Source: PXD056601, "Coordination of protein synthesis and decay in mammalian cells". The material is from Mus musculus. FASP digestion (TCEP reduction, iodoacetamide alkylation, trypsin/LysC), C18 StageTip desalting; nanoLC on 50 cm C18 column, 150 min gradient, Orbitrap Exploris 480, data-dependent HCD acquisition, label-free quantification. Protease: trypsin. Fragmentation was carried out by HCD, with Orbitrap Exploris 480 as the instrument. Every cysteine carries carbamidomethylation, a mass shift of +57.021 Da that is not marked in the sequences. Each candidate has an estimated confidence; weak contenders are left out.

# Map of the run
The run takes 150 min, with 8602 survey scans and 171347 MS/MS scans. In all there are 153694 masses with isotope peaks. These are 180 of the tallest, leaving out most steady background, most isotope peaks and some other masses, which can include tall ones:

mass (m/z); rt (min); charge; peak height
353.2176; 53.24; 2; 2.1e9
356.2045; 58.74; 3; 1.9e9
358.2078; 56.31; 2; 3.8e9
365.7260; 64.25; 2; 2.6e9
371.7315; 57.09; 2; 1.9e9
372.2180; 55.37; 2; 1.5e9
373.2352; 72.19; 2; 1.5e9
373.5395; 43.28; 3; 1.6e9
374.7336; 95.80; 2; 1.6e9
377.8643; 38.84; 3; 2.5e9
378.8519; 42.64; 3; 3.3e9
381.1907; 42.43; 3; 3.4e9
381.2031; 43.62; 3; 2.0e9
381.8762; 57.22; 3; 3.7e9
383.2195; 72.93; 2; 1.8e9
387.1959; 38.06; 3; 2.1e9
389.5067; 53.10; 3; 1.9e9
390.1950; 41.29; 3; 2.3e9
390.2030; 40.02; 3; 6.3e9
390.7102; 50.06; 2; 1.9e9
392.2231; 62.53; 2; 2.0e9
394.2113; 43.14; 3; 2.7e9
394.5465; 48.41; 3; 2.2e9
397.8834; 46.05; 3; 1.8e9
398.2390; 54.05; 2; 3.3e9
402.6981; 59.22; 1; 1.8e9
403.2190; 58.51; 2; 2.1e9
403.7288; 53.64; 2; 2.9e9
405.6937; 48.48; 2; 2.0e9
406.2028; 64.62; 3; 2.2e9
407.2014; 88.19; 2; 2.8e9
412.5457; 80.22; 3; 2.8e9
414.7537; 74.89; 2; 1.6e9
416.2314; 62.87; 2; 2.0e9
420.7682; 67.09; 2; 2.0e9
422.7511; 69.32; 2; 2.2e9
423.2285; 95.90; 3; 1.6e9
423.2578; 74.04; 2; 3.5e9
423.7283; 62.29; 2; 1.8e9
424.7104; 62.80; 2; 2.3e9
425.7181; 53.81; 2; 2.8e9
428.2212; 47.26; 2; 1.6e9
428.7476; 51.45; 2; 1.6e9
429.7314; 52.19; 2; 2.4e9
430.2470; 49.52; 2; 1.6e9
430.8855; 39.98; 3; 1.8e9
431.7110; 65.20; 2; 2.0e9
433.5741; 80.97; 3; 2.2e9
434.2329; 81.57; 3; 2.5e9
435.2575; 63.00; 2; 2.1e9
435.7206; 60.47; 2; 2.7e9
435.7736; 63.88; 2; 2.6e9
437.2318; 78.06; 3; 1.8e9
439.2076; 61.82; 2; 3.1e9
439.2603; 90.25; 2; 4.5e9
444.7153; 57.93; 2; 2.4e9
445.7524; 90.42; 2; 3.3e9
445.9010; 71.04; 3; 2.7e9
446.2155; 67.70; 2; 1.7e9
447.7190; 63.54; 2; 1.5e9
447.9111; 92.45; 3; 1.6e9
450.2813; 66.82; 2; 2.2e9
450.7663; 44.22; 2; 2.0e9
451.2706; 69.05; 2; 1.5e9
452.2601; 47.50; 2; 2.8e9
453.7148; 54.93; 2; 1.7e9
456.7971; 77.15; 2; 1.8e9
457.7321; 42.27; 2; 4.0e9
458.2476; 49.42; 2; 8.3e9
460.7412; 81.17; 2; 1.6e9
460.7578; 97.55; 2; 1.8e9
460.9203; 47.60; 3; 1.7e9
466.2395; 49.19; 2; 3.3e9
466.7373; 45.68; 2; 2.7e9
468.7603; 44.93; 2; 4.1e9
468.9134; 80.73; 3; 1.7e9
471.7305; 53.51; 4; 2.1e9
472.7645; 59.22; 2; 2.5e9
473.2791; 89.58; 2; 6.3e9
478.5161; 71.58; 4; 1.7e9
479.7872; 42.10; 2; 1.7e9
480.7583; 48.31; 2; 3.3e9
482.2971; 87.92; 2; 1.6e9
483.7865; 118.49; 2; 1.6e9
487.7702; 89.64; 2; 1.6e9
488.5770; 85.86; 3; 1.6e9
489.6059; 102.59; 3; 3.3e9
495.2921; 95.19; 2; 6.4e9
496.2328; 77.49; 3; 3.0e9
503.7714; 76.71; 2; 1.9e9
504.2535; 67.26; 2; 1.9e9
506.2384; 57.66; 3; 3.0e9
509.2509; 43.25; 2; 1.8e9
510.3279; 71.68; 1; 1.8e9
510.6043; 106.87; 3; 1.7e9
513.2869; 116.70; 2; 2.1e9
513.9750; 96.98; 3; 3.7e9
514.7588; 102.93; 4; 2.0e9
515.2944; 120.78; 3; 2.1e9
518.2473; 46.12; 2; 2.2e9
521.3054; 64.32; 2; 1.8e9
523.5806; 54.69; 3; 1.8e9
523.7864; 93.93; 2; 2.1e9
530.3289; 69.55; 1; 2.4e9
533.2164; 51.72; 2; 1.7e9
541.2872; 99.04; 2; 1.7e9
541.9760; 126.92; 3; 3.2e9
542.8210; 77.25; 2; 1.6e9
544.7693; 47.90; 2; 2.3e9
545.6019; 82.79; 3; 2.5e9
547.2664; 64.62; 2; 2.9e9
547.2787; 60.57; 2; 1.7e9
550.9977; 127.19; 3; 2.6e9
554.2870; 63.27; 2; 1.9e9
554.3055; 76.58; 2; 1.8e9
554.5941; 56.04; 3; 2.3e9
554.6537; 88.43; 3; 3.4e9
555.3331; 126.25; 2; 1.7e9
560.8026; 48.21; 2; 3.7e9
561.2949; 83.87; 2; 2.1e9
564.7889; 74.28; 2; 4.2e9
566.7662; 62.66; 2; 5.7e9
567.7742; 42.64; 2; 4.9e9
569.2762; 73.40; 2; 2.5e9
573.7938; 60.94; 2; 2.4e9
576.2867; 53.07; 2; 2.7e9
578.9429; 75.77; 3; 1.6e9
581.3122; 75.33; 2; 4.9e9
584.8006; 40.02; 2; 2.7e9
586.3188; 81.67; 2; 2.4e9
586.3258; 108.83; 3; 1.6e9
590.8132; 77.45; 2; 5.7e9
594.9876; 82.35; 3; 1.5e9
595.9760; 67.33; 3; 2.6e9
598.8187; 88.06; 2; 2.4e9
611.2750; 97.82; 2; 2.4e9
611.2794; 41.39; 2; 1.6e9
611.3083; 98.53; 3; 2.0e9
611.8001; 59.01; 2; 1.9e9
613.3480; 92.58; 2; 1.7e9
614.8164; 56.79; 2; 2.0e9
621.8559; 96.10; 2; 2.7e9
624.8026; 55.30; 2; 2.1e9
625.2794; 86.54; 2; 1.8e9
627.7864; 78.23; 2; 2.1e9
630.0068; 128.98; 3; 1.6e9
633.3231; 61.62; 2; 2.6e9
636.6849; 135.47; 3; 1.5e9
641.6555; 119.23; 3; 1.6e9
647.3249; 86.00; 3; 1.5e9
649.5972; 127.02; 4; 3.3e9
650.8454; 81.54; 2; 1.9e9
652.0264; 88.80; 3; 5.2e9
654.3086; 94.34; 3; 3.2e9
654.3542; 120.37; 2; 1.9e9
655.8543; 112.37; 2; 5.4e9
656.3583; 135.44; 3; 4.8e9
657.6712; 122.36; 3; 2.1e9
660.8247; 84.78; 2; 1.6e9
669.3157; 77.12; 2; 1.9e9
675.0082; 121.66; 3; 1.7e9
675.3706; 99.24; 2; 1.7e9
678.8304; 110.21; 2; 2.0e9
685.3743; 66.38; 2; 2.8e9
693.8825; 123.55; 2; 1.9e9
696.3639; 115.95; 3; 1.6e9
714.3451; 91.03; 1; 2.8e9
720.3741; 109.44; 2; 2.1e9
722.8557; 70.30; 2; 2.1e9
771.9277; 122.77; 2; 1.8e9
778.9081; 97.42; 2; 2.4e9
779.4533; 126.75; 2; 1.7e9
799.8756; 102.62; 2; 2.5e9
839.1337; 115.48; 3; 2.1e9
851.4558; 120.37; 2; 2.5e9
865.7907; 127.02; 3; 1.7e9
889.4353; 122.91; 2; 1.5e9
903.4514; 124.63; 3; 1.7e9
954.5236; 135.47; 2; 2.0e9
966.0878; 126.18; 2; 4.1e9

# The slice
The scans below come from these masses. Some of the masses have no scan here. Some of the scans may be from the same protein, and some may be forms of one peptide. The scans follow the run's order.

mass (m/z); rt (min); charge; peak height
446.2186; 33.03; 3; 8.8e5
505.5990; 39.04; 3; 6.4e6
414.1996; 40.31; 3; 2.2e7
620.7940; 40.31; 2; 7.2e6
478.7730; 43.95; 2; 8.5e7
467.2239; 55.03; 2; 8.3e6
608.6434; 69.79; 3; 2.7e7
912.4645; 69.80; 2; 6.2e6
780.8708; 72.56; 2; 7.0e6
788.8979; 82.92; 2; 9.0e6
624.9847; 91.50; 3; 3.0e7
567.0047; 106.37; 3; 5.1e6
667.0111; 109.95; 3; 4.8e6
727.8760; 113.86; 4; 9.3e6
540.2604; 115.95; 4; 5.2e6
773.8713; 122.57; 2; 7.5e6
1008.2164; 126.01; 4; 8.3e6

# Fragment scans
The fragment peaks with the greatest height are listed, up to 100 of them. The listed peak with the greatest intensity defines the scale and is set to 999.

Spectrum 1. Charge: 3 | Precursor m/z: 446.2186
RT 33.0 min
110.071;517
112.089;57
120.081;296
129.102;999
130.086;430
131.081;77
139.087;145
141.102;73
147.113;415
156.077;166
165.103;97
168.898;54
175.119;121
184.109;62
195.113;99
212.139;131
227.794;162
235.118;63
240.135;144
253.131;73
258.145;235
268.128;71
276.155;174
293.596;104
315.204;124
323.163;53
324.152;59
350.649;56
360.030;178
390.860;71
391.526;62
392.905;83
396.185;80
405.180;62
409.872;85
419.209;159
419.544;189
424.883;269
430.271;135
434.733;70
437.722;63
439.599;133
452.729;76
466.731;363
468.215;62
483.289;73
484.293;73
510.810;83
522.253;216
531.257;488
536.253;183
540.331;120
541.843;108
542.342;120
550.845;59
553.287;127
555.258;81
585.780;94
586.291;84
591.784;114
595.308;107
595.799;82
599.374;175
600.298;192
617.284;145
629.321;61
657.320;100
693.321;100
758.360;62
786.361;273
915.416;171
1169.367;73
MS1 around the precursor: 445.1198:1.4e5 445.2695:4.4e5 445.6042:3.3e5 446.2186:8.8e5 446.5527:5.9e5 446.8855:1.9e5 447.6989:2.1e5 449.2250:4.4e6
Labelled peaks: 129.102 -> y1-H2O, 130.086 -> y1-NH3, 147.113 -> y1, 212.139 -> b2-CH4SO, 258.145 -> y2-H2O, 276.155 -> y2, 405.180 -> b3, 466.731 -> b7^2, 522.253 -> b8-H2O^2, 531.257 -> b8^2, 595.308 -> y9^2, 915.416 -> b7-NH3
First choice: M(ox)KELREEEEK
Posterior probability: 99%
Source protein: Zinc finger matrin-type protein 2 (Zmat2, Q9CPW7)

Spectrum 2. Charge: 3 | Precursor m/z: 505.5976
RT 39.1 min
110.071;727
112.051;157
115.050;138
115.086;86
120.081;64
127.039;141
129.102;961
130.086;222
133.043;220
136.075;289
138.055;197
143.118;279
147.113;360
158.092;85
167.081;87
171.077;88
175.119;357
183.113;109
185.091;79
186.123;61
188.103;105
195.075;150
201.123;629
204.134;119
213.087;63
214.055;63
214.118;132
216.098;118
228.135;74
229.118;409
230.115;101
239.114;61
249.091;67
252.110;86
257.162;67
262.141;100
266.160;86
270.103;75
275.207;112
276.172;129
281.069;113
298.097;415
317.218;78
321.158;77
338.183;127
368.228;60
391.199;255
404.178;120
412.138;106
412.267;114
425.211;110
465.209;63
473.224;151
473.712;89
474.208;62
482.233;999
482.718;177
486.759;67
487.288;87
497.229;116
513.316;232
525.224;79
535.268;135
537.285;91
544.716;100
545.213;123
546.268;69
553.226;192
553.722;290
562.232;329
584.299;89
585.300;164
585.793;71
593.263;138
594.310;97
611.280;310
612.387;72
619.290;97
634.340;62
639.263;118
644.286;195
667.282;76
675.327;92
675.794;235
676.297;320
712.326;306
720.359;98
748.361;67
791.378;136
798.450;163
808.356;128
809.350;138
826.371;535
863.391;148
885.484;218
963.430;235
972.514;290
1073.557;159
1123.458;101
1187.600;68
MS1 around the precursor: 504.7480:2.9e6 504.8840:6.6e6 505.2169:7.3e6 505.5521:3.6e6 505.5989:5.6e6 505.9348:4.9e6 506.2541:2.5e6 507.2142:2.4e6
Labelled peaks: 110.071 -> imm(H), 129.102 -> y1-H2O, 130.086 -> y1-NH3, 147.113 -> y1, 201.123 -> a2, 229.118 -> b2, 257.162 -> y4^2, 275.207 -> y2, 338.183 -> VTH internal, 412.267 -> y3, 425.211 -> b4-NH3, 486.759 -> y9^2, 513.316 -> y4, 537.285 -> y10^2, 585.300 -> y11-H2O^2, 585.793 -> y11-NH3^2, 594.310 -> y11^2, 612.387 -> y5, 798.450 -> y7, 885.484 -> y8, 972.514 -> y9, 1073.557 -> y10, 1187.600 -> y11
First choice: VEVNTSSGEVTHKK
Posterior probability: 99%
Source protein: PH-interacting protein (Phip, Q8VDD9)

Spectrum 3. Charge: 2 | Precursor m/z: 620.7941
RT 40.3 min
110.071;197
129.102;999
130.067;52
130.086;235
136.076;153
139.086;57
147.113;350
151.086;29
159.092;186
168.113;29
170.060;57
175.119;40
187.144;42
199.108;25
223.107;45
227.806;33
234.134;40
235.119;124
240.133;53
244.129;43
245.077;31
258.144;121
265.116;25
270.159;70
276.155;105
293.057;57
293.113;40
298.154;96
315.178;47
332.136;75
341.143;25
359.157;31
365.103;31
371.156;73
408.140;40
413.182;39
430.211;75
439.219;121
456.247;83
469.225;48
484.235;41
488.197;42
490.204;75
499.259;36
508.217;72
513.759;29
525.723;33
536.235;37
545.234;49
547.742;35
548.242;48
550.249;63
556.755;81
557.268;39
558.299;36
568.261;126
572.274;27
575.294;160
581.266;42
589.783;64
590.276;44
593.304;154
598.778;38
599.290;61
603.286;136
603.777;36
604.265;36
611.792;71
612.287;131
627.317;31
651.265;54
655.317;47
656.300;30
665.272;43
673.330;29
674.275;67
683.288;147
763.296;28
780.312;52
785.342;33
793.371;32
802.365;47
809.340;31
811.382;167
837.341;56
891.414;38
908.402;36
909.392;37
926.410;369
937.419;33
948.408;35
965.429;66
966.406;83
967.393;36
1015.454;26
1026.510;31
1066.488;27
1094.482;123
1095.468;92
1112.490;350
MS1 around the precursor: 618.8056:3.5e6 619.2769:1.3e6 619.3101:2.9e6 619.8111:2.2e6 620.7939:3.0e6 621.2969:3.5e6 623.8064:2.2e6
Labelled peaks: 129.102 -> y1-H2O, 130.086 -> y1-NH3, 136.076 -> imm(Y), 147.113 -> y1, 159.092 -> imm(W), 244.129 -> DK internal, 245.077 -> DE internal, 258.144 -> y2-H2O, 265.116 -> EY-CO internal, 276.155 -> y2, 293.113 -> EY internal, 298.154 -> b2-NH3, 315.178 -> b2, 359.157 -> DKD internal, 408.140 -> DEY internal, 413.182 -> b3-NH3, 430.211 -> b3, 439.219 -> y3, 488.197 -> DKDE internal, 536.235 -> KDEY internal, 545.234 -> WDKD internal, 547.742 -> b8^2, 548.242 -> b8^2 M+1, 550.249 -> y4-H2O, 558.299 -> b4, 568.261 -> y4, 611.792 -> parent-H2O^2, 612.287 -> parent-NH3^2, 655.317 -> b5-H2O, 656.300 -> b5-NH3, 665.272 -> y5-H2O, 673.330 -> b5, 683.288 -> y5, 785.342 -> b6-NH3, 793.371 -> y6-H2O, 802.365 -> b6, 811.382 -> y6, 908.402 -> y7-H2O, 909.392 -> y7-NH3, 926.410 -> y7, 948.408 -> b7-NH3, 965.429 -> b7, 1066.488 -> a8, 1094.482 -> b8, 1095.468 -> y8-NH3, 1112.490 -> y8
First choice: KWDKDEYEK
Posterior probability: 99%
Source protein: Zinc finger matrin-type protein 2 (Zmat2, Q9CPW7)

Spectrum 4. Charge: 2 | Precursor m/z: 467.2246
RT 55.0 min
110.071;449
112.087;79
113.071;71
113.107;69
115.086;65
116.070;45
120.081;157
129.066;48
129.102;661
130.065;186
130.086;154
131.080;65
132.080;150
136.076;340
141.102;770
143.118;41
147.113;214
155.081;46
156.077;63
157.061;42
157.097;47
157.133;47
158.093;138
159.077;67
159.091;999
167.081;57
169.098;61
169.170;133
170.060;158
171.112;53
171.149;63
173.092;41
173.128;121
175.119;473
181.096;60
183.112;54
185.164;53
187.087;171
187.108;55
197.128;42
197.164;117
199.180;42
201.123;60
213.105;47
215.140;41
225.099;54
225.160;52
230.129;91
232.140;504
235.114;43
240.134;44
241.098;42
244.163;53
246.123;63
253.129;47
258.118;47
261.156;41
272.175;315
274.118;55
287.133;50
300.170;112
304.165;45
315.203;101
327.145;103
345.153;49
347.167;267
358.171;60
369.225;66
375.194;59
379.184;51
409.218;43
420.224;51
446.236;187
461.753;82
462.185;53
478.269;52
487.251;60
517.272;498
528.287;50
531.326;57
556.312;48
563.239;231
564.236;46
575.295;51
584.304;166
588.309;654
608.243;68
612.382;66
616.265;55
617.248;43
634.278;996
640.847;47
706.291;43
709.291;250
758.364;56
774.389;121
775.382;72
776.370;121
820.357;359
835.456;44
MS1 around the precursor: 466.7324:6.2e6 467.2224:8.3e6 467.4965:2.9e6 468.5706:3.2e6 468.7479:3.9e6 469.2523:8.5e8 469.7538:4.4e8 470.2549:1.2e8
Labelled peaks: 112.087 -> imm(R-NH3), 158.093 -> y1-NH3, 159.091 -> imm(W), 175.119 -> y1, 232.140 -> y2, 272.175 -> a2, 300.170 -> b2, 347.167 -> y3, 563.239 -> y5, 616.265 -> y6-H2O, 617.248 -> y6-NH3, 634.278 -> y6, 820.357 -> y7
First choice: IWATDDGR
Posterior probability: 98%
Source protein: PH-interacting protein (Phip, Q8VDD9) (or a close relative)

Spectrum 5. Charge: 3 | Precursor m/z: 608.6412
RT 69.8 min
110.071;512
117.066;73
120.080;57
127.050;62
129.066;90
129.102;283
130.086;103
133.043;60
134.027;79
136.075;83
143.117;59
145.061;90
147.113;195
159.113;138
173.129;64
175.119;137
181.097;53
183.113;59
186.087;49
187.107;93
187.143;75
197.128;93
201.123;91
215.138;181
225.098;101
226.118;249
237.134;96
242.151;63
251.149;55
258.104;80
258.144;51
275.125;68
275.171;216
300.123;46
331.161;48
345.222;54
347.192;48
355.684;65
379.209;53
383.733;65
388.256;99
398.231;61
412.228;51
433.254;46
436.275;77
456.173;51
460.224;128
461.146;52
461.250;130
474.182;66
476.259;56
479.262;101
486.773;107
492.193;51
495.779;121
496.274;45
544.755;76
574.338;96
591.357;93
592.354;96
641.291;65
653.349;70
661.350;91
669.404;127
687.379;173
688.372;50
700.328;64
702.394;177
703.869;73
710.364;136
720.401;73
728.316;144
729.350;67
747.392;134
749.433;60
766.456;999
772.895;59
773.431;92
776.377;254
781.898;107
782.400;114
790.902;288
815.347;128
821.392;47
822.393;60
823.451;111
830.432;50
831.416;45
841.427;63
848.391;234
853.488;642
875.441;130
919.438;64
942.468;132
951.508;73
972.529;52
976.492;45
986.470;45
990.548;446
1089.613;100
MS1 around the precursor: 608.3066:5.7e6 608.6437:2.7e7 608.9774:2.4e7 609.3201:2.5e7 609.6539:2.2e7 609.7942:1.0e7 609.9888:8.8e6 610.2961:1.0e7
Labelled peaks: 110.071 -> imm(H), 117.066 -> a2, 127.050 -> b2-H2O, 145.061 -> b2, 159.113 -> SV-CO internal, 175.119 -> y1, 187.107 -> SV internal, 225.098 -> HS internal, 226.118 -> b3-H2O, 237.134 -> VH internal, 331.161 -> b4, 345.222 -> y3, 383.733 -> y7^2, 479.262 -> PPNIG internal, 486.773 -> y9-H2O^2, 495.779 -> y9^2, 653.349 -> y12^2, 669.404 -> y6, 703.869 -> y13^2, 747.392 -> y14^2, 749.433 -> y7-NH3, 766.456 -> y7, 781.898 -> y15-H2O^2, 782.400 -> y15-H2O^2 M+1, 790.902 -> y15^2, 853.488 -> y8, 875.441 -> y17-NH3^2, 972.529 -> y9-H2O, 990.548 -> y9, 1089.613 -> y10
First choice: GSVSSTSEVHSPPNIGLR
Posterior probability: 90%
Source protein: PH-interacting protein (Phip, Q8VDD9)

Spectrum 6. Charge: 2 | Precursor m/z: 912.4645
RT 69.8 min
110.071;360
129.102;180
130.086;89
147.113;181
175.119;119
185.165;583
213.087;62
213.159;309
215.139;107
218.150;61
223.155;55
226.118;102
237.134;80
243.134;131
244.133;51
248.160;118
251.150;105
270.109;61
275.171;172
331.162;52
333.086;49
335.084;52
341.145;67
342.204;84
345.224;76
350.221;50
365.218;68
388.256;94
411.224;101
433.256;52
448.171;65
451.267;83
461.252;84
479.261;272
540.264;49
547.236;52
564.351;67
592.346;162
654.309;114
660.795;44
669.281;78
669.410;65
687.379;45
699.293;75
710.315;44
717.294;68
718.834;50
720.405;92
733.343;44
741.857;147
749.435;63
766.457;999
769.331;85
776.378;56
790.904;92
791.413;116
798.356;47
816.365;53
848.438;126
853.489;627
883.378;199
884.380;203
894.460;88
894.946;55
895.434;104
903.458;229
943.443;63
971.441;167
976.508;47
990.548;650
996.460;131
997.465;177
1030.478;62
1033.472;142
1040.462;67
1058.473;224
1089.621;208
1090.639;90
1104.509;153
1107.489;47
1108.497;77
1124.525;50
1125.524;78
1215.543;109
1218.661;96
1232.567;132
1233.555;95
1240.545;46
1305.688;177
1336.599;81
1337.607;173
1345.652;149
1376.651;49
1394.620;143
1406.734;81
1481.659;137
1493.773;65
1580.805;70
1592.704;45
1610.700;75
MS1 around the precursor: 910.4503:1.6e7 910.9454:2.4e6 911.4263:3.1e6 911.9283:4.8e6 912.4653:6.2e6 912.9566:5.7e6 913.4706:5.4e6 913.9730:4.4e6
Same neutral mass as scan 5, in a different charge state and at about the same time. The peaks in common include scan 5's y1, y3, y6, y7, y8, y9, y10 and y15^2.
Labelled peaks: 110.071 -> imm(H), 175.119 -> y1, 226.118 -> b3-H2O, 244.133 -> b3, 331.162 -> b4, 345.224 -> y3, 479.261 -> PPNIG internal, 592.346 -> PPNIGL internal, 669.410 -> y6, 749.435 -> y7-NH3, 766.457 -> y7, 790.904 -> y15^2, 791.413 -> y15^2 M+1, 816.365 -> b9-H2O, 853.489 -> y8, 903.458 -> parent-H2O^2, 943.443 -> a10, 971.441 -> b10, 990.548 -> y9, 1030.478 -> a11, 1040.462 -> b11-H2O, 1058.473 -> b11, 1089.621 -> y10, 1218.661 -> y11, 1305.688 -> y12, 1406.734 -> y13, 1493.773 -> y14, 1580.805 -> y15
First choice: GSVSSTSEVHSPPNIGLR
Posterior probability: 99%
Source protein: PH-interacting protein (Phip, Q8VDD9)

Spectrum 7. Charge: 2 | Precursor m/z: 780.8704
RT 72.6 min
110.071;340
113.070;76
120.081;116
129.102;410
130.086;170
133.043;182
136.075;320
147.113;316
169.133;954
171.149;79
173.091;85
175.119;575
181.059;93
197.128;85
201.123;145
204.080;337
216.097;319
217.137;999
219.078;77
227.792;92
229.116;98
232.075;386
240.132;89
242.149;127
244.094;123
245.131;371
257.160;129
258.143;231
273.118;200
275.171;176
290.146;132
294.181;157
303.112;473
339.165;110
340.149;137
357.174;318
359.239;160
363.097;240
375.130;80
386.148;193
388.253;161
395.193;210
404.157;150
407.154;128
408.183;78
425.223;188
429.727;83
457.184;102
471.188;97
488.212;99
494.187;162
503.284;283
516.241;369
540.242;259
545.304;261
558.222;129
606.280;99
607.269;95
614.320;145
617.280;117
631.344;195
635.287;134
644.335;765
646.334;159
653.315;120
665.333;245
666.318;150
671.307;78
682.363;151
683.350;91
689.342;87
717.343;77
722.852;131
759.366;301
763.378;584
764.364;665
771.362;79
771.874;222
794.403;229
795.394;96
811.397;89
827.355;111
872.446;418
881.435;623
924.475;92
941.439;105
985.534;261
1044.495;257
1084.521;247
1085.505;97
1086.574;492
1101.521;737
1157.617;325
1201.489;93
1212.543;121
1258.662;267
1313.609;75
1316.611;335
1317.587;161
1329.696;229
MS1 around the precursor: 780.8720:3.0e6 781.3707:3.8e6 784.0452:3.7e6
Labelled peaks: 129.102 -> y1-H2O, 130.086 -> y1-NH3, 136.075 -> imm(Y), 147.113 -> y1, 217.137 -> a2, 245.131 -> b2, 257.160 -> y2-H2O, 258.143 -> y2-NH3, 273.118 -> SQG internal, 275.171 -> y2, 357.174 -> QDI internal, 388.253 -> y3, 404.157 -> MSQG internal, 407.154 -> YQD internal, 471.188 -> GYSY internal, 494.187 -> SYQD internal, 503.284 -> y4, 631.344 -> y5, 794.403 -> y6, 881.435 -> y7, 1044.495 -> y8, 1101.521 -> y9, 1212.543 -> y10-NH3, 1316.611 -> y11
First choice: LMSQGYSYQDIQK
Posterior probability: 99%
Source protein: E3 ubiquitin-protein ligase CBL (Cbl, P22682)

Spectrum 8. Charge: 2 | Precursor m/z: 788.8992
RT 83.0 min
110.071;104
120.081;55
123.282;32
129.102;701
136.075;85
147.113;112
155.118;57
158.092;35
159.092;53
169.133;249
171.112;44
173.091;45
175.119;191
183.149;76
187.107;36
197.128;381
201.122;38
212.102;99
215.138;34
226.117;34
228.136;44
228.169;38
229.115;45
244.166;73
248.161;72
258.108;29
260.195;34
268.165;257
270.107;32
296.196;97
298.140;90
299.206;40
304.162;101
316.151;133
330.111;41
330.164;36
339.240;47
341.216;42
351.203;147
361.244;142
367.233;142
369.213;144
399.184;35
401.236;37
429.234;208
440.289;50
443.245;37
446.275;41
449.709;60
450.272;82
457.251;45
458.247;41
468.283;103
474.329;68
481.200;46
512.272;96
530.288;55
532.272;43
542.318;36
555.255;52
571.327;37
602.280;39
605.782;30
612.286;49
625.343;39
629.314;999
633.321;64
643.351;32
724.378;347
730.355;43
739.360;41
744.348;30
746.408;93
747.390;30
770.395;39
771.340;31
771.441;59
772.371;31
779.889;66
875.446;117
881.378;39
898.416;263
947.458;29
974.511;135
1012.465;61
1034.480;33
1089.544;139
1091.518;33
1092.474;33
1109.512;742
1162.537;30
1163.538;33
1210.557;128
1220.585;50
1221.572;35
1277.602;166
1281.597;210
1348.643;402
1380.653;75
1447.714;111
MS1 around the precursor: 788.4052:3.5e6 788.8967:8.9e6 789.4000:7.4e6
Labelled peaks: 158.092 -> y1-NH3, 159.092 -> imm(W), 169.133 -> a2, 171.112 -> VA internal, 173.091 -> AT internal, 175.119 -> y1, 197.128 -> b2, 212.102 -> PN internal, 268.165 -> PVA internal, 270.107 -> PGD internal, 296.196 -> b3, 339.240 -> a4, 367.233 -> b4, 369.213 -> PVAT internal, 440.289 -> a5, 449.709 -> y8^2, 450.272 -> b5-H2O, 468.283 -> b5, 481.200 -> PNPGD internal, 555.255 -> y10^2, 605.782 -> y11^2, 612.286 -> y5-NH3, 629.314 -> y5, 730.355 -> y14-H2O^2, 739.360 -> y14^2, 744.348 -> y6, 779.889 -> parent-H2O^2, 898.416 -> y8, 1012.465 -> y9, 1092.474 -> y10-NH3, 1109.512 -> y10, 1210.557 -> y11, 1281.597 -> y12, 1380.653 -> y13
First choice: VPVATPNPGDPWNGR
Posterior probability: 99%
Source protein: E3 ubiquitin-protein ligase CBL (Cbl, P22682)

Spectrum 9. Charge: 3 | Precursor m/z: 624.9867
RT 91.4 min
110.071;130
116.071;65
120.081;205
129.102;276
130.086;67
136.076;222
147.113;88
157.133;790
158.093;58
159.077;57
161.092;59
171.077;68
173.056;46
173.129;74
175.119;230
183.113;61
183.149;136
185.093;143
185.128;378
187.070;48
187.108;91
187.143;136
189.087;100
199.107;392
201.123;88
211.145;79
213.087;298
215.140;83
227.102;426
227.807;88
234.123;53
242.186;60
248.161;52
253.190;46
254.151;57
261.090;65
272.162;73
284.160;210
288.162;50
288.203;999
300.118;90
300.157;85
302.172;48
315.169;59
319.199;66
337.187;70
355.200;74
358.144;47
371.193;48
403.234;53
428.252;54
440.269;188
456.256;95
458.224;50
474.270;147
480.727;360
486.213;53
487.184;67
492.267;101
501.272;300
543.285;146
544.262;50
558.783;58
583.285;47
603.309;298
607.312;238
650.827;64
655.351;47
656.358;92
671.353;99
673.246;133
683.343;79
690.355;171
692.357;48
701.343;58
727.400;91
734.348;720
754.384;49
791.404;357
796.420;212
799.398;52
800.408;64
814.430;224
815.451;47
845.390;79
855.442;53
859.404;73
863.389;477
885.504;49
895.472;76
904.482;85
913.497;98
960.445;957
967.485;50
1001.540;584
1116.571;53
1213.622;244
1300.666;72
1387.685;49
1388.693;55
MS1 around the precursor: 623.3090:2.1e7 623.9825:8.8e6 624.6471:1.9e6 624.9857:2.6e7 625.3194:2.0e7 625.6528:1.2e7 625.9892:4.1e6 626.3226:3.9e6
Labelled peaks: 110.071 -> imm(H), 116.071 -> y2-NH3^2, 120.081 -> imm(F), 129.102 -> y1-H2O, 130.086 -> y1-NH3, 147.113 -> y1, 157.133 -> a2, 185.128 -> b2, 248.161 -> y2, 254.151 -> b3-H2O, 272.162 -> b3, 300.118 -> SPD internal, 302.172 -> y3-NH3, 319.199 -> y3, 355.200 -> b4-H2O, 456.256 -> y4, 492.267 -> y9-H2O^2, 501.272 -> y9^2, 543.285 -> y5, 558.783 -> y10^2, 607.312 -> y11^2, 650.827 -> y12^2, 690.355 -> y6, 791.404 -> y7, 904.482 -> y8, 1001.540 -> y9, 1116.571 -> y10, 1213.622 -> y11, 1300.666 -> y12, 1387.685 -> y13, 1388.693 -> y13 M+1
First choice: ALSTLSSPDPLTFSHATK
Posterior probability: 90%
Source protein: PH-interacting protein (Phip, Q8VDD9)
Apparently also in the isolation window: LKGEIDASVPEMEADLR, charge 3, m/z 624.98; its peaks: 175.119 -> y1, 242.186 -> b2, 288.203 -> y2, 428.252 -> b4, 474.270 -> y4, 603.309 -> y5, 656.358 -> b6, 727.400 -> b7, 734.348 -> y6, 814.430 -> b8, 863.389 -> y7, 913.497 -> b9, 960.445 -> y8

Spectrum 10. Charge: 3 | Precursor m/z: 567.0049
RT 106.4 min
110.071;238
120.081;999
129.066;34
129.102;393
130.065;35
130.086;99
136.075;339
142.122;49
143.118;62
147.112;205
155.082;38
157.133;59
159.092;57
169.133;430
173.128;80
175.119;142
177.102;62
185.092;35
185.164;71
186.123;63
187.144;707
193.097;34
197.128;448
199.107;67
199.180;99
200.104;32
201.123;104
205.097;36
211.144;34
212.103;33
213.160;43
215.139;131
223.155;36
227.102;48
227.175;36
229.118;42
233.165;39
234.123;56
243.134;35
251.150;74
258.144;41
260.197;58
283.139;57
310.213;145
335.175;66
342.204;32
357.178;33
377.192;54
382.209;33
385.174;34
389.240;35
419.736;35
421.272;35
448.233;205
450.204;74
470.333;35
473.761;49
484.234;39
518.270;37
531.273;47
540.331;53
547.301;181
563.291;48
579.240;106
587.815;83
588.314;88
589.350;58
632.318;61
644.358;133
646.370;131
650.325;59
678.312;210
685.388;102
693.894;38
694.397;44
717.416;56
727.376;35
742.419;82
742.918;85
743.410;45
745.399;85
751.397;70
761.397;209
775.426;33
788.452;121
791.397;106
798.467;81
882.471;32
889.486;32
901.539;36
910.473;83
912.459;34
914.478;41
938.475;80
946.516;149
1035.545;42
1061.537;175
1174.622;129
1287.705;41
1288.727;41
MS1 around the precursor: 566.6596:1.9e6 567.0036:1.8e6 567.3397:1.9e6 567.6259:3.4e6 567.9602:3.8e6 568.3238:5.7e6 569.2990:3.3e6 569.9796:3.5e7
Labelled peaks: 129.102 -> y1-H2O, 130.086 -> y1-NH3, 147.112 -> y1, 173.128 -> a2, 201.123 -> b2, 258.144 -> y2-H2O, 389.240 -> y3, 589.350 -> y5, 685.388 -> b6, 717.416 -> y6, 788.452 -> y7, 798.467 -> b7, 901.539 -> y8
First choice: LSLKDQLIAQSLLEK
Posterior probability: 90%
Source protein: Rho guanine nucleotide exchange factor 18 (Arhgef18, Q6P9R4)
Apparently also in the isolation window: TIPVILDGKDVVAMAR, charge 3, m/z 566.66; its peaks: 175.119 -> y1, 215.139 -> b2, 448.233 -> y4, 547.301 -> y5, 646.370 -> y6, 761.397 -> y7, 946.516 -> y9, 1061.537 -> y10, 1174.622 -> y11, 1287.705 -> y12

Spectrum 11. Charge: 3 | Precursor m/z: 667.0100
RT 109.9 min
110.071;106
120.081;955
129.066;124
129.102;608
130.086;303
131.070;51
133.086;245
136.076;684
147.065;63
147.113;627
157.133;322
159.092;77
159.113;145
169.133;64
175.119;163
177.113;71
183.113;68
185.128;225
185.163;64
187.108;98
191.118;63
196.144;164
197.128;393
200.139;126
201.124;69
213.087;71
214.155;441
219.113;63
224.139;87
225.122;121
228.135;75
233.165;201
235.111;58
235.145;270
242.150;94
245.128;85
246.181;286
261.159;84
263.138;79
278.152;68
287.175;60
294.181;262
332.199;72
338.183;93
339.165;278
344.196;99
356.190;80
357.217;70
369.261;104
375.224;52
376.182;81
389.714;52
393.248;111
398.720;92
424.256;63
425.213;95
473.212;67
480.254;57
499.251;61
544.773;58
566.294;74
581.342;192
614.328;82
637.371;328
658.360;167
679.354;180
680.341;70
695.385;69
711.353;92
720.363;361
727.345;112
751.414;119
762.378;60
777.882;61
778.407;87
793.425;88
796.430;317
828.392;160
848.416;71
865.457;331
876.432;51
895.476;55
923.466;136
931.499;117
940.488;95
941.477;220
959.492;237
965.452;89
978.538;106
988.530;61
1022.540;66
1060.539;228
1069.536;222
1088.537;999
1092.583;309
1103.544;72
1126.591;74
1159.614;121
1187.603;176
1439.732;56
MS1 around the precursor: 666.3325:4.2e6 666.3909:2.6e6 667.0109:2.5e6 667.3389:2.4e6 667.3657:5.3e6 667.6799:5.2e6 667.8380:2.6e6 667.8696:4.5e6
Labelled peaks: 120.081 -> imm(F), 129.102 -> y1-H2O, 130.086 -> y1-NH3, 147.113 -> y1, 157.133 -> a2, 185.128 -> b2, 278.152 -> y2, 332.199 -> b3, 499.251 -> PDTGK internal, 614.328 -> y12^2, 711.353 -> y14-H2O^2, 720.363 -> y14^2, 727.345 -> y7, 777.882 -> y15^2, 828.392 -> y8, 923.466 -> y9-H2O, 941.477 -> y9, 1126.591 -> y11, 1439.732 -> y14
First choice: LAFLDPDTGKLTGGSFTMK
Posterior probability: 99%
Source protein: PH-interacting protein (Phip, Q8VDD9)
Apparently also in the isolation window: QININNPFVFK, charge 2, m/z 667.37; its peaks: 242.150 -> b2, 294.181 -> y2, 356.190 -> b3, 393.248 -> y3, 637.371 -> y5, 751.414 -> y6, 865.457 -> y7, 978.538 -> y8, 1092.583 -> y9

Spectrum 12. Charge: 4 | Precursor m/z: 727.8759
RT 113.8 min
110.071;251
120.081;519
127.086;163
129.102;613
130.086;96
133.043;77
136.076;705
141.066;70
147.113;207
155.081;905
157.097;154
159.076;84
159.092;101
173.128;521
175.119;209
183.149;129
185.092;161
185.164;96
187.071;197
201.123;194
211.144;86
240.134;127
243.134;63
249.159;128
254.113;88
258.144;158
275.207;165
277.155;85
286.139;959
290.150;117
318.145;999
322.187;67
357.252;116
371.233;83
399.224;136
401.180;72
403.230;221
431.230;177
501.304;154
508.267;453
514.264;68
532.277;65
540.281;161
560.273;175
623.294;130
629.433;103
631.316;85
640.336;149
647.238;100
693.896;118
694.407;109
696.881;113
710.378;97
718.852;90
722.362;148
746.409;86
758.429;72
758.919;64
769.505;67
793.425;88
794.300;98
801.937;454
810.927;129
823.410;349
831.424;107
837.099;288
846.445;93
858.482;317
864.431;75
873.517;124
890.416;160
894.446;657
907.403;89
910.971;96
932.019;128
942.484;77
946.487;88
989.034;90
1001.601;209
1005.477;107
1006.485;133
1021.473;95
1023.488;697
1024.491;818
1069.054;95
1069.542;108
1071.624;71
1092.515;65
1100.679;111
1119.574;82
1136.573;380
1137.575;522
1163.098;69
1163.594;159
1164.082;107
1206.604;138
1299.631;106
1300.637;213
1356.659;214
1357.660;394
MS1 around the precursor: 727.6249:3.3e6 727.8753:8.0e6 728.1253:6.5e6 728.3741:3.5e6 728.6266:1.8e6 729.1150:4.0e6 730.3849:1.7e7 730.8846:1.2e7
Labelled peaks: 120.081 -> imm(F), 129.102 -> y1-H2O, 130.086 -> y1-NH3, 133.043 -> imm(C(cam)), 147.113 -> y1, 159.076 -> a2, 187.071 -> b2, 258.144 -> a3, 275.207 -> y2, 286.139 -> b3, 399.224 -> b4, 501.304 -> y8^2, 629.433 -> y5, 693.896 -> y12^2, 758.429 -> y13^2, 793.425 -> y14-NH3^2, 801.937 -> y14^2, 837.099 -> y22^3, 858.482 -> y15^2, 932.019 -> y16^2, 989.034 -> y17^2, 1001.601 -> y8, 1069.054 -> y18^2, 1100.679 -> y9, 1119.574 -> y19^2, 1163.098 -> y20^2, 1163.594 -> y20^2 M+1, 1206.604 -> y21^2
First choice: ADVLPSSTCNFLSETNAVKEDLLQKK selected as M+1
Posterior probability: 99%
Source protein: PH-interacting protein (Phip, Q8VDD9)

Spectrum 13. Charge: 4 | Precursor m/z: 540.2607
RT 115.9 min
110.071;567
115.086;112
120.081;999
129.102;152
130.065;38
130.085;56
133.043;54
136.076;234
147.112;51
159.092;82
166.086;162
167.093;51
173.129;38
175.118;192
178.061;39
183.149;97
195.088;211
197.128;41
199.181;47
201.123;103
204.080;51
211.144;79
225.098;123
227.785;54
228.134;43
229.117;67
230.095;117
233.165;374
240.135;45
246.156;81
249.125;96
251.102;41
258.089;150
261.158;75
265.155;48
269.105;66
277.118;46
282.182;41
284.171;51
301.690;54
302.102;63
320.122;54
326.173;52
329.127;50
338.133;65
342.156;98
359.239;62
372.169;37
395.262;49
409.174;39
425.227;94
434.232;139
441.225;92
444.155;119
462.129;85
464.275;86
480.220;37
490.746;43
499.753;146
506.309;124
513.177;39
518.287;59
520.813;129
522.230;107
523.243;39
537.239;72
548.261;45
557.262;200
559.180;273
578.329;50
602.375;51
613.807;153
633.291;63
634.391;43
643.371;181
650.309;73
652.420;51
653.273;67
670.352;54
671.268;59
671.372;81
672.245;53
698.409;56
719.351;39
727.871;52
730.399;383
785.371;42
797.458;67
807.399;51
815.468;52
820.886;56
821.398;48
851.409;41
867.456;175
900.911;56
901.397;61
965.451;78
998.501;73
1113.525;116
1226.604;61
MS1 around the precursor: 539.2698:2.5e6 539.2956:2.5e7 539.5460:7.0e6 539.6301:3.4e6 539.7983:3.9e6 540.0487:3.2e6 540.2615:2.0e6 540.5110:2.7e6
Labelled peaks: 110.071 -> imm(H), 120.081 -> imm(F), 133.043 -> imm(C(cam)), 175.118 -> y1, 201.123 -> DL-CO internal, 225.098 -> HS internal, 229.117 -> DL internal, 230.095 -> PC-CO internal, 233.165 -> a2, 246.156 -> y2, 258.089 -> PC internal, 261.158 -> b2, 269.105 -> MH internal, 329.127 -> PCA internal, 359.239 -> y3, 372.169 -> SHF internal, 425.227 -> y7-H2O^2, 434.232 -> y7^2, 444.155 -> PCAD internal, 462.129 -> CADD internal, 490.746 -> y8-H2O^2, 499.753 -> y8^2, 506.309 -> y4, 548.261 -> y9-H2O^2, 557.262 -> y9^2, 559.180 -> PCADD internal, 613.807 -> y10^2, 633.291 -> y16^3, 643.371 -> y5, 670.352 -> y11^2, 719.351 -> y12-NH3^2, 727.871 -> y12^2, 730.399 -> y6, 785.371 -> y13^2, 820.886 -> y14^2, 867.456 -> y7, 900.911 -> y15^2, 998.501 -> y8, 1113.525 -> y9, 1226.604 -> y10
First choice: LFPCADDLLDMHSHFLAR
Posterior probability: 99%
Source protein: Rho guanine nucleotide exchange factor 18 (Arhgef18, Q6P9R4)

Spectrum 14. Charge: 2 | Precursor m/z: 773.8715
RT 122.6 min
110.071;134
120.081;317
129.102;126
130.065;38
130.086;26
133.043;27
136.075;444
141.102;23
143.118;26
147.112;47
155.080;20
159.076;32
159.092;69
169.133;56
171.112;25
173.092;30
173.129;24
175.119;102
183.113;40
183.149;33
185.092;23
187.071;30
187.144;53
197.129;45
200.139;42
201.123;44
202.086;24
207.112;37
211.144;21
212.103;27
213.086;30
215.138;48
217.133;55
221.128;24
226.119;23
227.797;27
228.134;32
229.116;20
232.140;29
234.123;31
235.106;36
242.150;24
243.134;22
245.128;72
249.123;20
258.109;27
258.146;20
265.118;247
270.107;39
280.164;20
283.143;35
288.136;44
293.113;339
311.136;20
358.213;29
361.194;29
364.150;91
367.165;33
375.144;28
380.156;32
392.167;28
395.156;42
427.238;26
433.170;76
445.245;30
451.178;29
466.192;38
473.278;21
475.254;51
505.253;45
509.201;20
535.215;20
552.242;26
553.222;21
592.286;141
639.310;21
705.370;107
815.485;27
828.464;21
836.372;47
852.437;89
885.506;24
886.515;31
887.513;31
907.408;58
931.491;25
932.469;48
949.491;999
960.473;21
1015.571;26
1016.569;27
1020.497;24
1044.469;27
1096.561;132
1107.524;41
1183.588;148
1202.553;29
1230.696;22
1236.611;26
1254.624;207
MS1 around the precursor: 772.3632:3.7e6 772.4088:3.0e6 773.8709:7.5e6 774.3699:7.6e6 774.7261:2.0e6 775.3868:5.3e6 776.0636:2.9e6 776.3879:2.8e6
Labelled peaks: 120.081 -> imm(F), 133.043 -> imm(C(cam)), 136.075 -> imm(Y), 159.076 -> AS internal, 173.129 -> LS-CO internal, 175.119 -> y1, 183.113 -> LS-H2O internal, 201.123 -> LS internal, 207.112 -> SF-CO internal, 217.133 -> FP-CO internal, 232.140 -> y2, 235.106 -> SF internal, 245.128 -> FP internal, 265.118 -> a2, 293.113 -> b2, 358.213 -> PFL internal, 364.150 -> b3, 375.144 -> y3-NH3, 392.167 -> y3, 433.170 -> b4-H2O, 445.245 -> PFLS internal, 451.178 -> b4, 475.254 -> y8^2, 505.253 -> y4, 592.286 -> y5, 705.370 -> y6, 852.437 -> y7, 932.469 -> y8-NH3, 949.491 -> y8, 1096.561 -> y9, 1183.588 -> y10, 1236.611 -> y11-H2O, 1254.624 -> y11
First choice: YEASFPFLSLCGR
Posterior probability: 99%
Source protein: UPF0598 protein C8orf82 homolog (Q8VE95)

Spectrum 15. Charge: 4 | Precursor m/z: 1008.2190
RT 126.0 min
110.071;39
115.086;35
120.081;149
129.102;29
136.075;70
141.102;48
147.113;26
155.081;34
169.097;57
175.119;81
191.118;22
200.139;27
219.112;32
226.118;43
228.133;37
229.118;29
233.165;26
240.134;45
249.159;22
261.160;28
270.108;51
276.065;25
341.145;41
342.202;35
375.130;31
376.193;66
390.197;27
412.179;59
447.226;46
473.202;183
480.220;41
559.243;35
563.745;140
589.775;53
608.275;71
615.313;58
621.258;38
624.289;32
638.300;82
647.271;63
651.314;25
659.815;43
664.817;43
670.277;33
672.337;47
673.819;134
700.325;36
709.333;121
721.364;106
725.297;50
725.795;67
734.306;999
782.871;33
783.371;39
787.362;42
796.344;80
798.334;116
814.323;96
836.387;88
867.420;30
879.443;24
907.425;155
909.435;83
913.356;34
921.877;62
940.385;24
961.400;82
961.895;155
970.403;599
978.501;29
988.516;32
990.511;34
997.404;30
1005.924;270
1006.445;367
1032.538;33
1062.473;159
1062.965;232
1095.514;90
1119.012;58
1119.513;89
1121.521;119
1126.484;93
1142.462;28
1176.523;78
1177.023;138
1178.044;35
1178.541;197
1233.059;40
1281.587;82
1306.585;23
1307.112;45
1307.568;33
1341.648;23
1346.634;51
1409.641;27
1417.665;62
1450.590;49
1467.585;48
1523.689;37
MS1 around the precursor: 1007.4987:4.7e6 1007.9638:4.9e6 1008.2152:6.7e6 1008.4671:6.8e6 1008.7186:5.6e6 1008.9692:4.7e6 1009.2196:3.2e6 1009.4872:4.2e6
Labelled peaks: 110.071 -> imm(H), 120.081 -> imm(F), 136.075 -> imm(Y), 141.102 -> PA-CO internal, 155.081 -> GP internal, 169.097 -> PA internal, 175.119 -> y1, 191.118 -> AF-CO internal, 200.139 -> NL-CO internal, 219.112 -> AF internal, 226.118 -> GPA internal, 228.133 -> NL internal, 229.118 -> ID internal, 233.165 -> FL-CO internal, 240.134 -> PAA internal, 261.160 -> FL internal, 270.108 -> DGP internal, 276.065 -> DC internal, 341.145 -> DGPA internal, 342.202 -> LDI internal, 447.226 -> AFLD internal, 473.202 -> PPYD internal, 480.220 -> b4, 563.745 -> y8^2, 589.775 -> b11^2, 608.275 -> b5, 615.313 -> PAAFLD internal, 621.258 -> y9^2, 638.300 -> y4, 647.271 -> y15^3, 664.817 -> b13-H2O^2, 670.277 -> PEDGRD internal, 673.819 -> b13^2, 700.325 -> b14-H2O^2, 709.333 -> b14^2, 721.364 -> b6, 725.297 -> y11-H2O^2, 725.795 -> y11-NH3^2, 734.306 -> y11^2, 782.871 -> b15^2, 783.371 -> b15^2 M+1, 798.334 -> y5, 836.387 -> b7, 907.425 -> b8, 913.356 -> y6, 921.877 -> y14^2, 961.400 -> y15-H2O^2, 961.895 -> y15-NH3^2, 970.403 -> y15^2, 997.404 -> y16-NH3^2, 1005.924 -> y16^2, 1062.473 -> y17^2, 1119.012 -> y18^2, 1119.513 -> y18^2 M+1, 1121.521 -> b10, 1126.484 -> y8, 1176.523 -> y19^2, 1177.023 -> y19^2 M+1, 1178.541 -> b11, 1233.059 -> y20^2, 1306.585 -> y21^2, 1346.634 -> b13, 1417.665 -> b14, 1450.590 -> y11-NH3
First choice: DNLHQIDAVDGPAAFLDILAPPYDPEDGRDCHYYR selected as M+1
Posterior probability: 99%
Source protein: 2-aminoethanethiol dioxygenase (Ado, Q6PDY2)

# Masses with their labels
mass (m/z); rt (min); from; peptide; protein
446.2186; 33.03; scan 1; M(ox)KELREEEEK; Zmat2
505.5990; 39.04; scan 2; VEVNTSSGEVTHKK; Phip
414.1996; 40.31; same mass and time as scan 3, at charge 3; KWDKDEYEK; Zmat2
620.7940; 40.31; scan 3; KWDKDEYEK; Zmat2
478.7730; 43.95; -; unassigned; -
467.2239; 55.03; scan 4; IWATDDGR; Phip (or a close relative)
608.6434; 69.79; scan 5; GSVSSTSEVHSPPNIGLR; Phip
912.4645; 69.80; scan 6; GSVSSTSEVHSPPNIGLR; Phip
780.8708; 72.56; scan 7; LMSQGYSYQDIQK; Cbl
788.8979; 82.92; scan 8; VPVATPNPGDPWNGR; Cbl
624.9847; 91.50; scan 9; ALSTLSSPDPLTFSHATK; Phip
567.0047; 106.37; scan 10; LSLKDQLIAQSLLEK; Arhgef18
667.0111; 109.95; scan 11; LAFLDPDTGKLTGGSFTMK; Phip
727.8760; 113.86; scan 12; ADVLPSSTCNFLSETNAVKEDLLQKK selected as M+1; Phip
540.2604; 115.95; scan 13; LFPCADDLLDMHSHFLAR; Arhgef18
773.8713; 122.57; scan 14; YEASFPFLSLCGR; UPF0598 protein C8orf82 homolog (Q8VE95)
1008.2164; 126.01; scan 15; DNLHQIDAVDGPAAFLDILAPPYDPEDGRDCHYYR selected as M+1; Ado

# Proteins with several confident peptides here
- Scans 1 and 3: 2 peptides of Zinc finger matrin-type protein 2 (Zmat2, Q9CPW7). These scans cover residues 15-23 and 146-155 of its 199 residues.
- Scans 2, 4, 5, 6, 9, 11 and 12: 6 peptides of PH-interacting protein (Phip, Q8VDD9). These scans cover residues 209-216, 673-690, 1023-1041, 1554-1571, 1645-1658 and 1684-1709 of its 1821 residues. 1 of the peptides could also come from a close relative.
- Scans 7 and 8: 2 peptides of E3 ubiquitin-protein ligase CBL (Cbl, P22682). These scans cover residues 596-610 and 871-883 of its 913 residues.
- Scans 10 and 13: 2 peptides of Rho guanine nucleotide exchange factor 18 (Arhgef18, Q6P9R4). These scans cover residues 529-546 and 858-872 of its 1405 residues.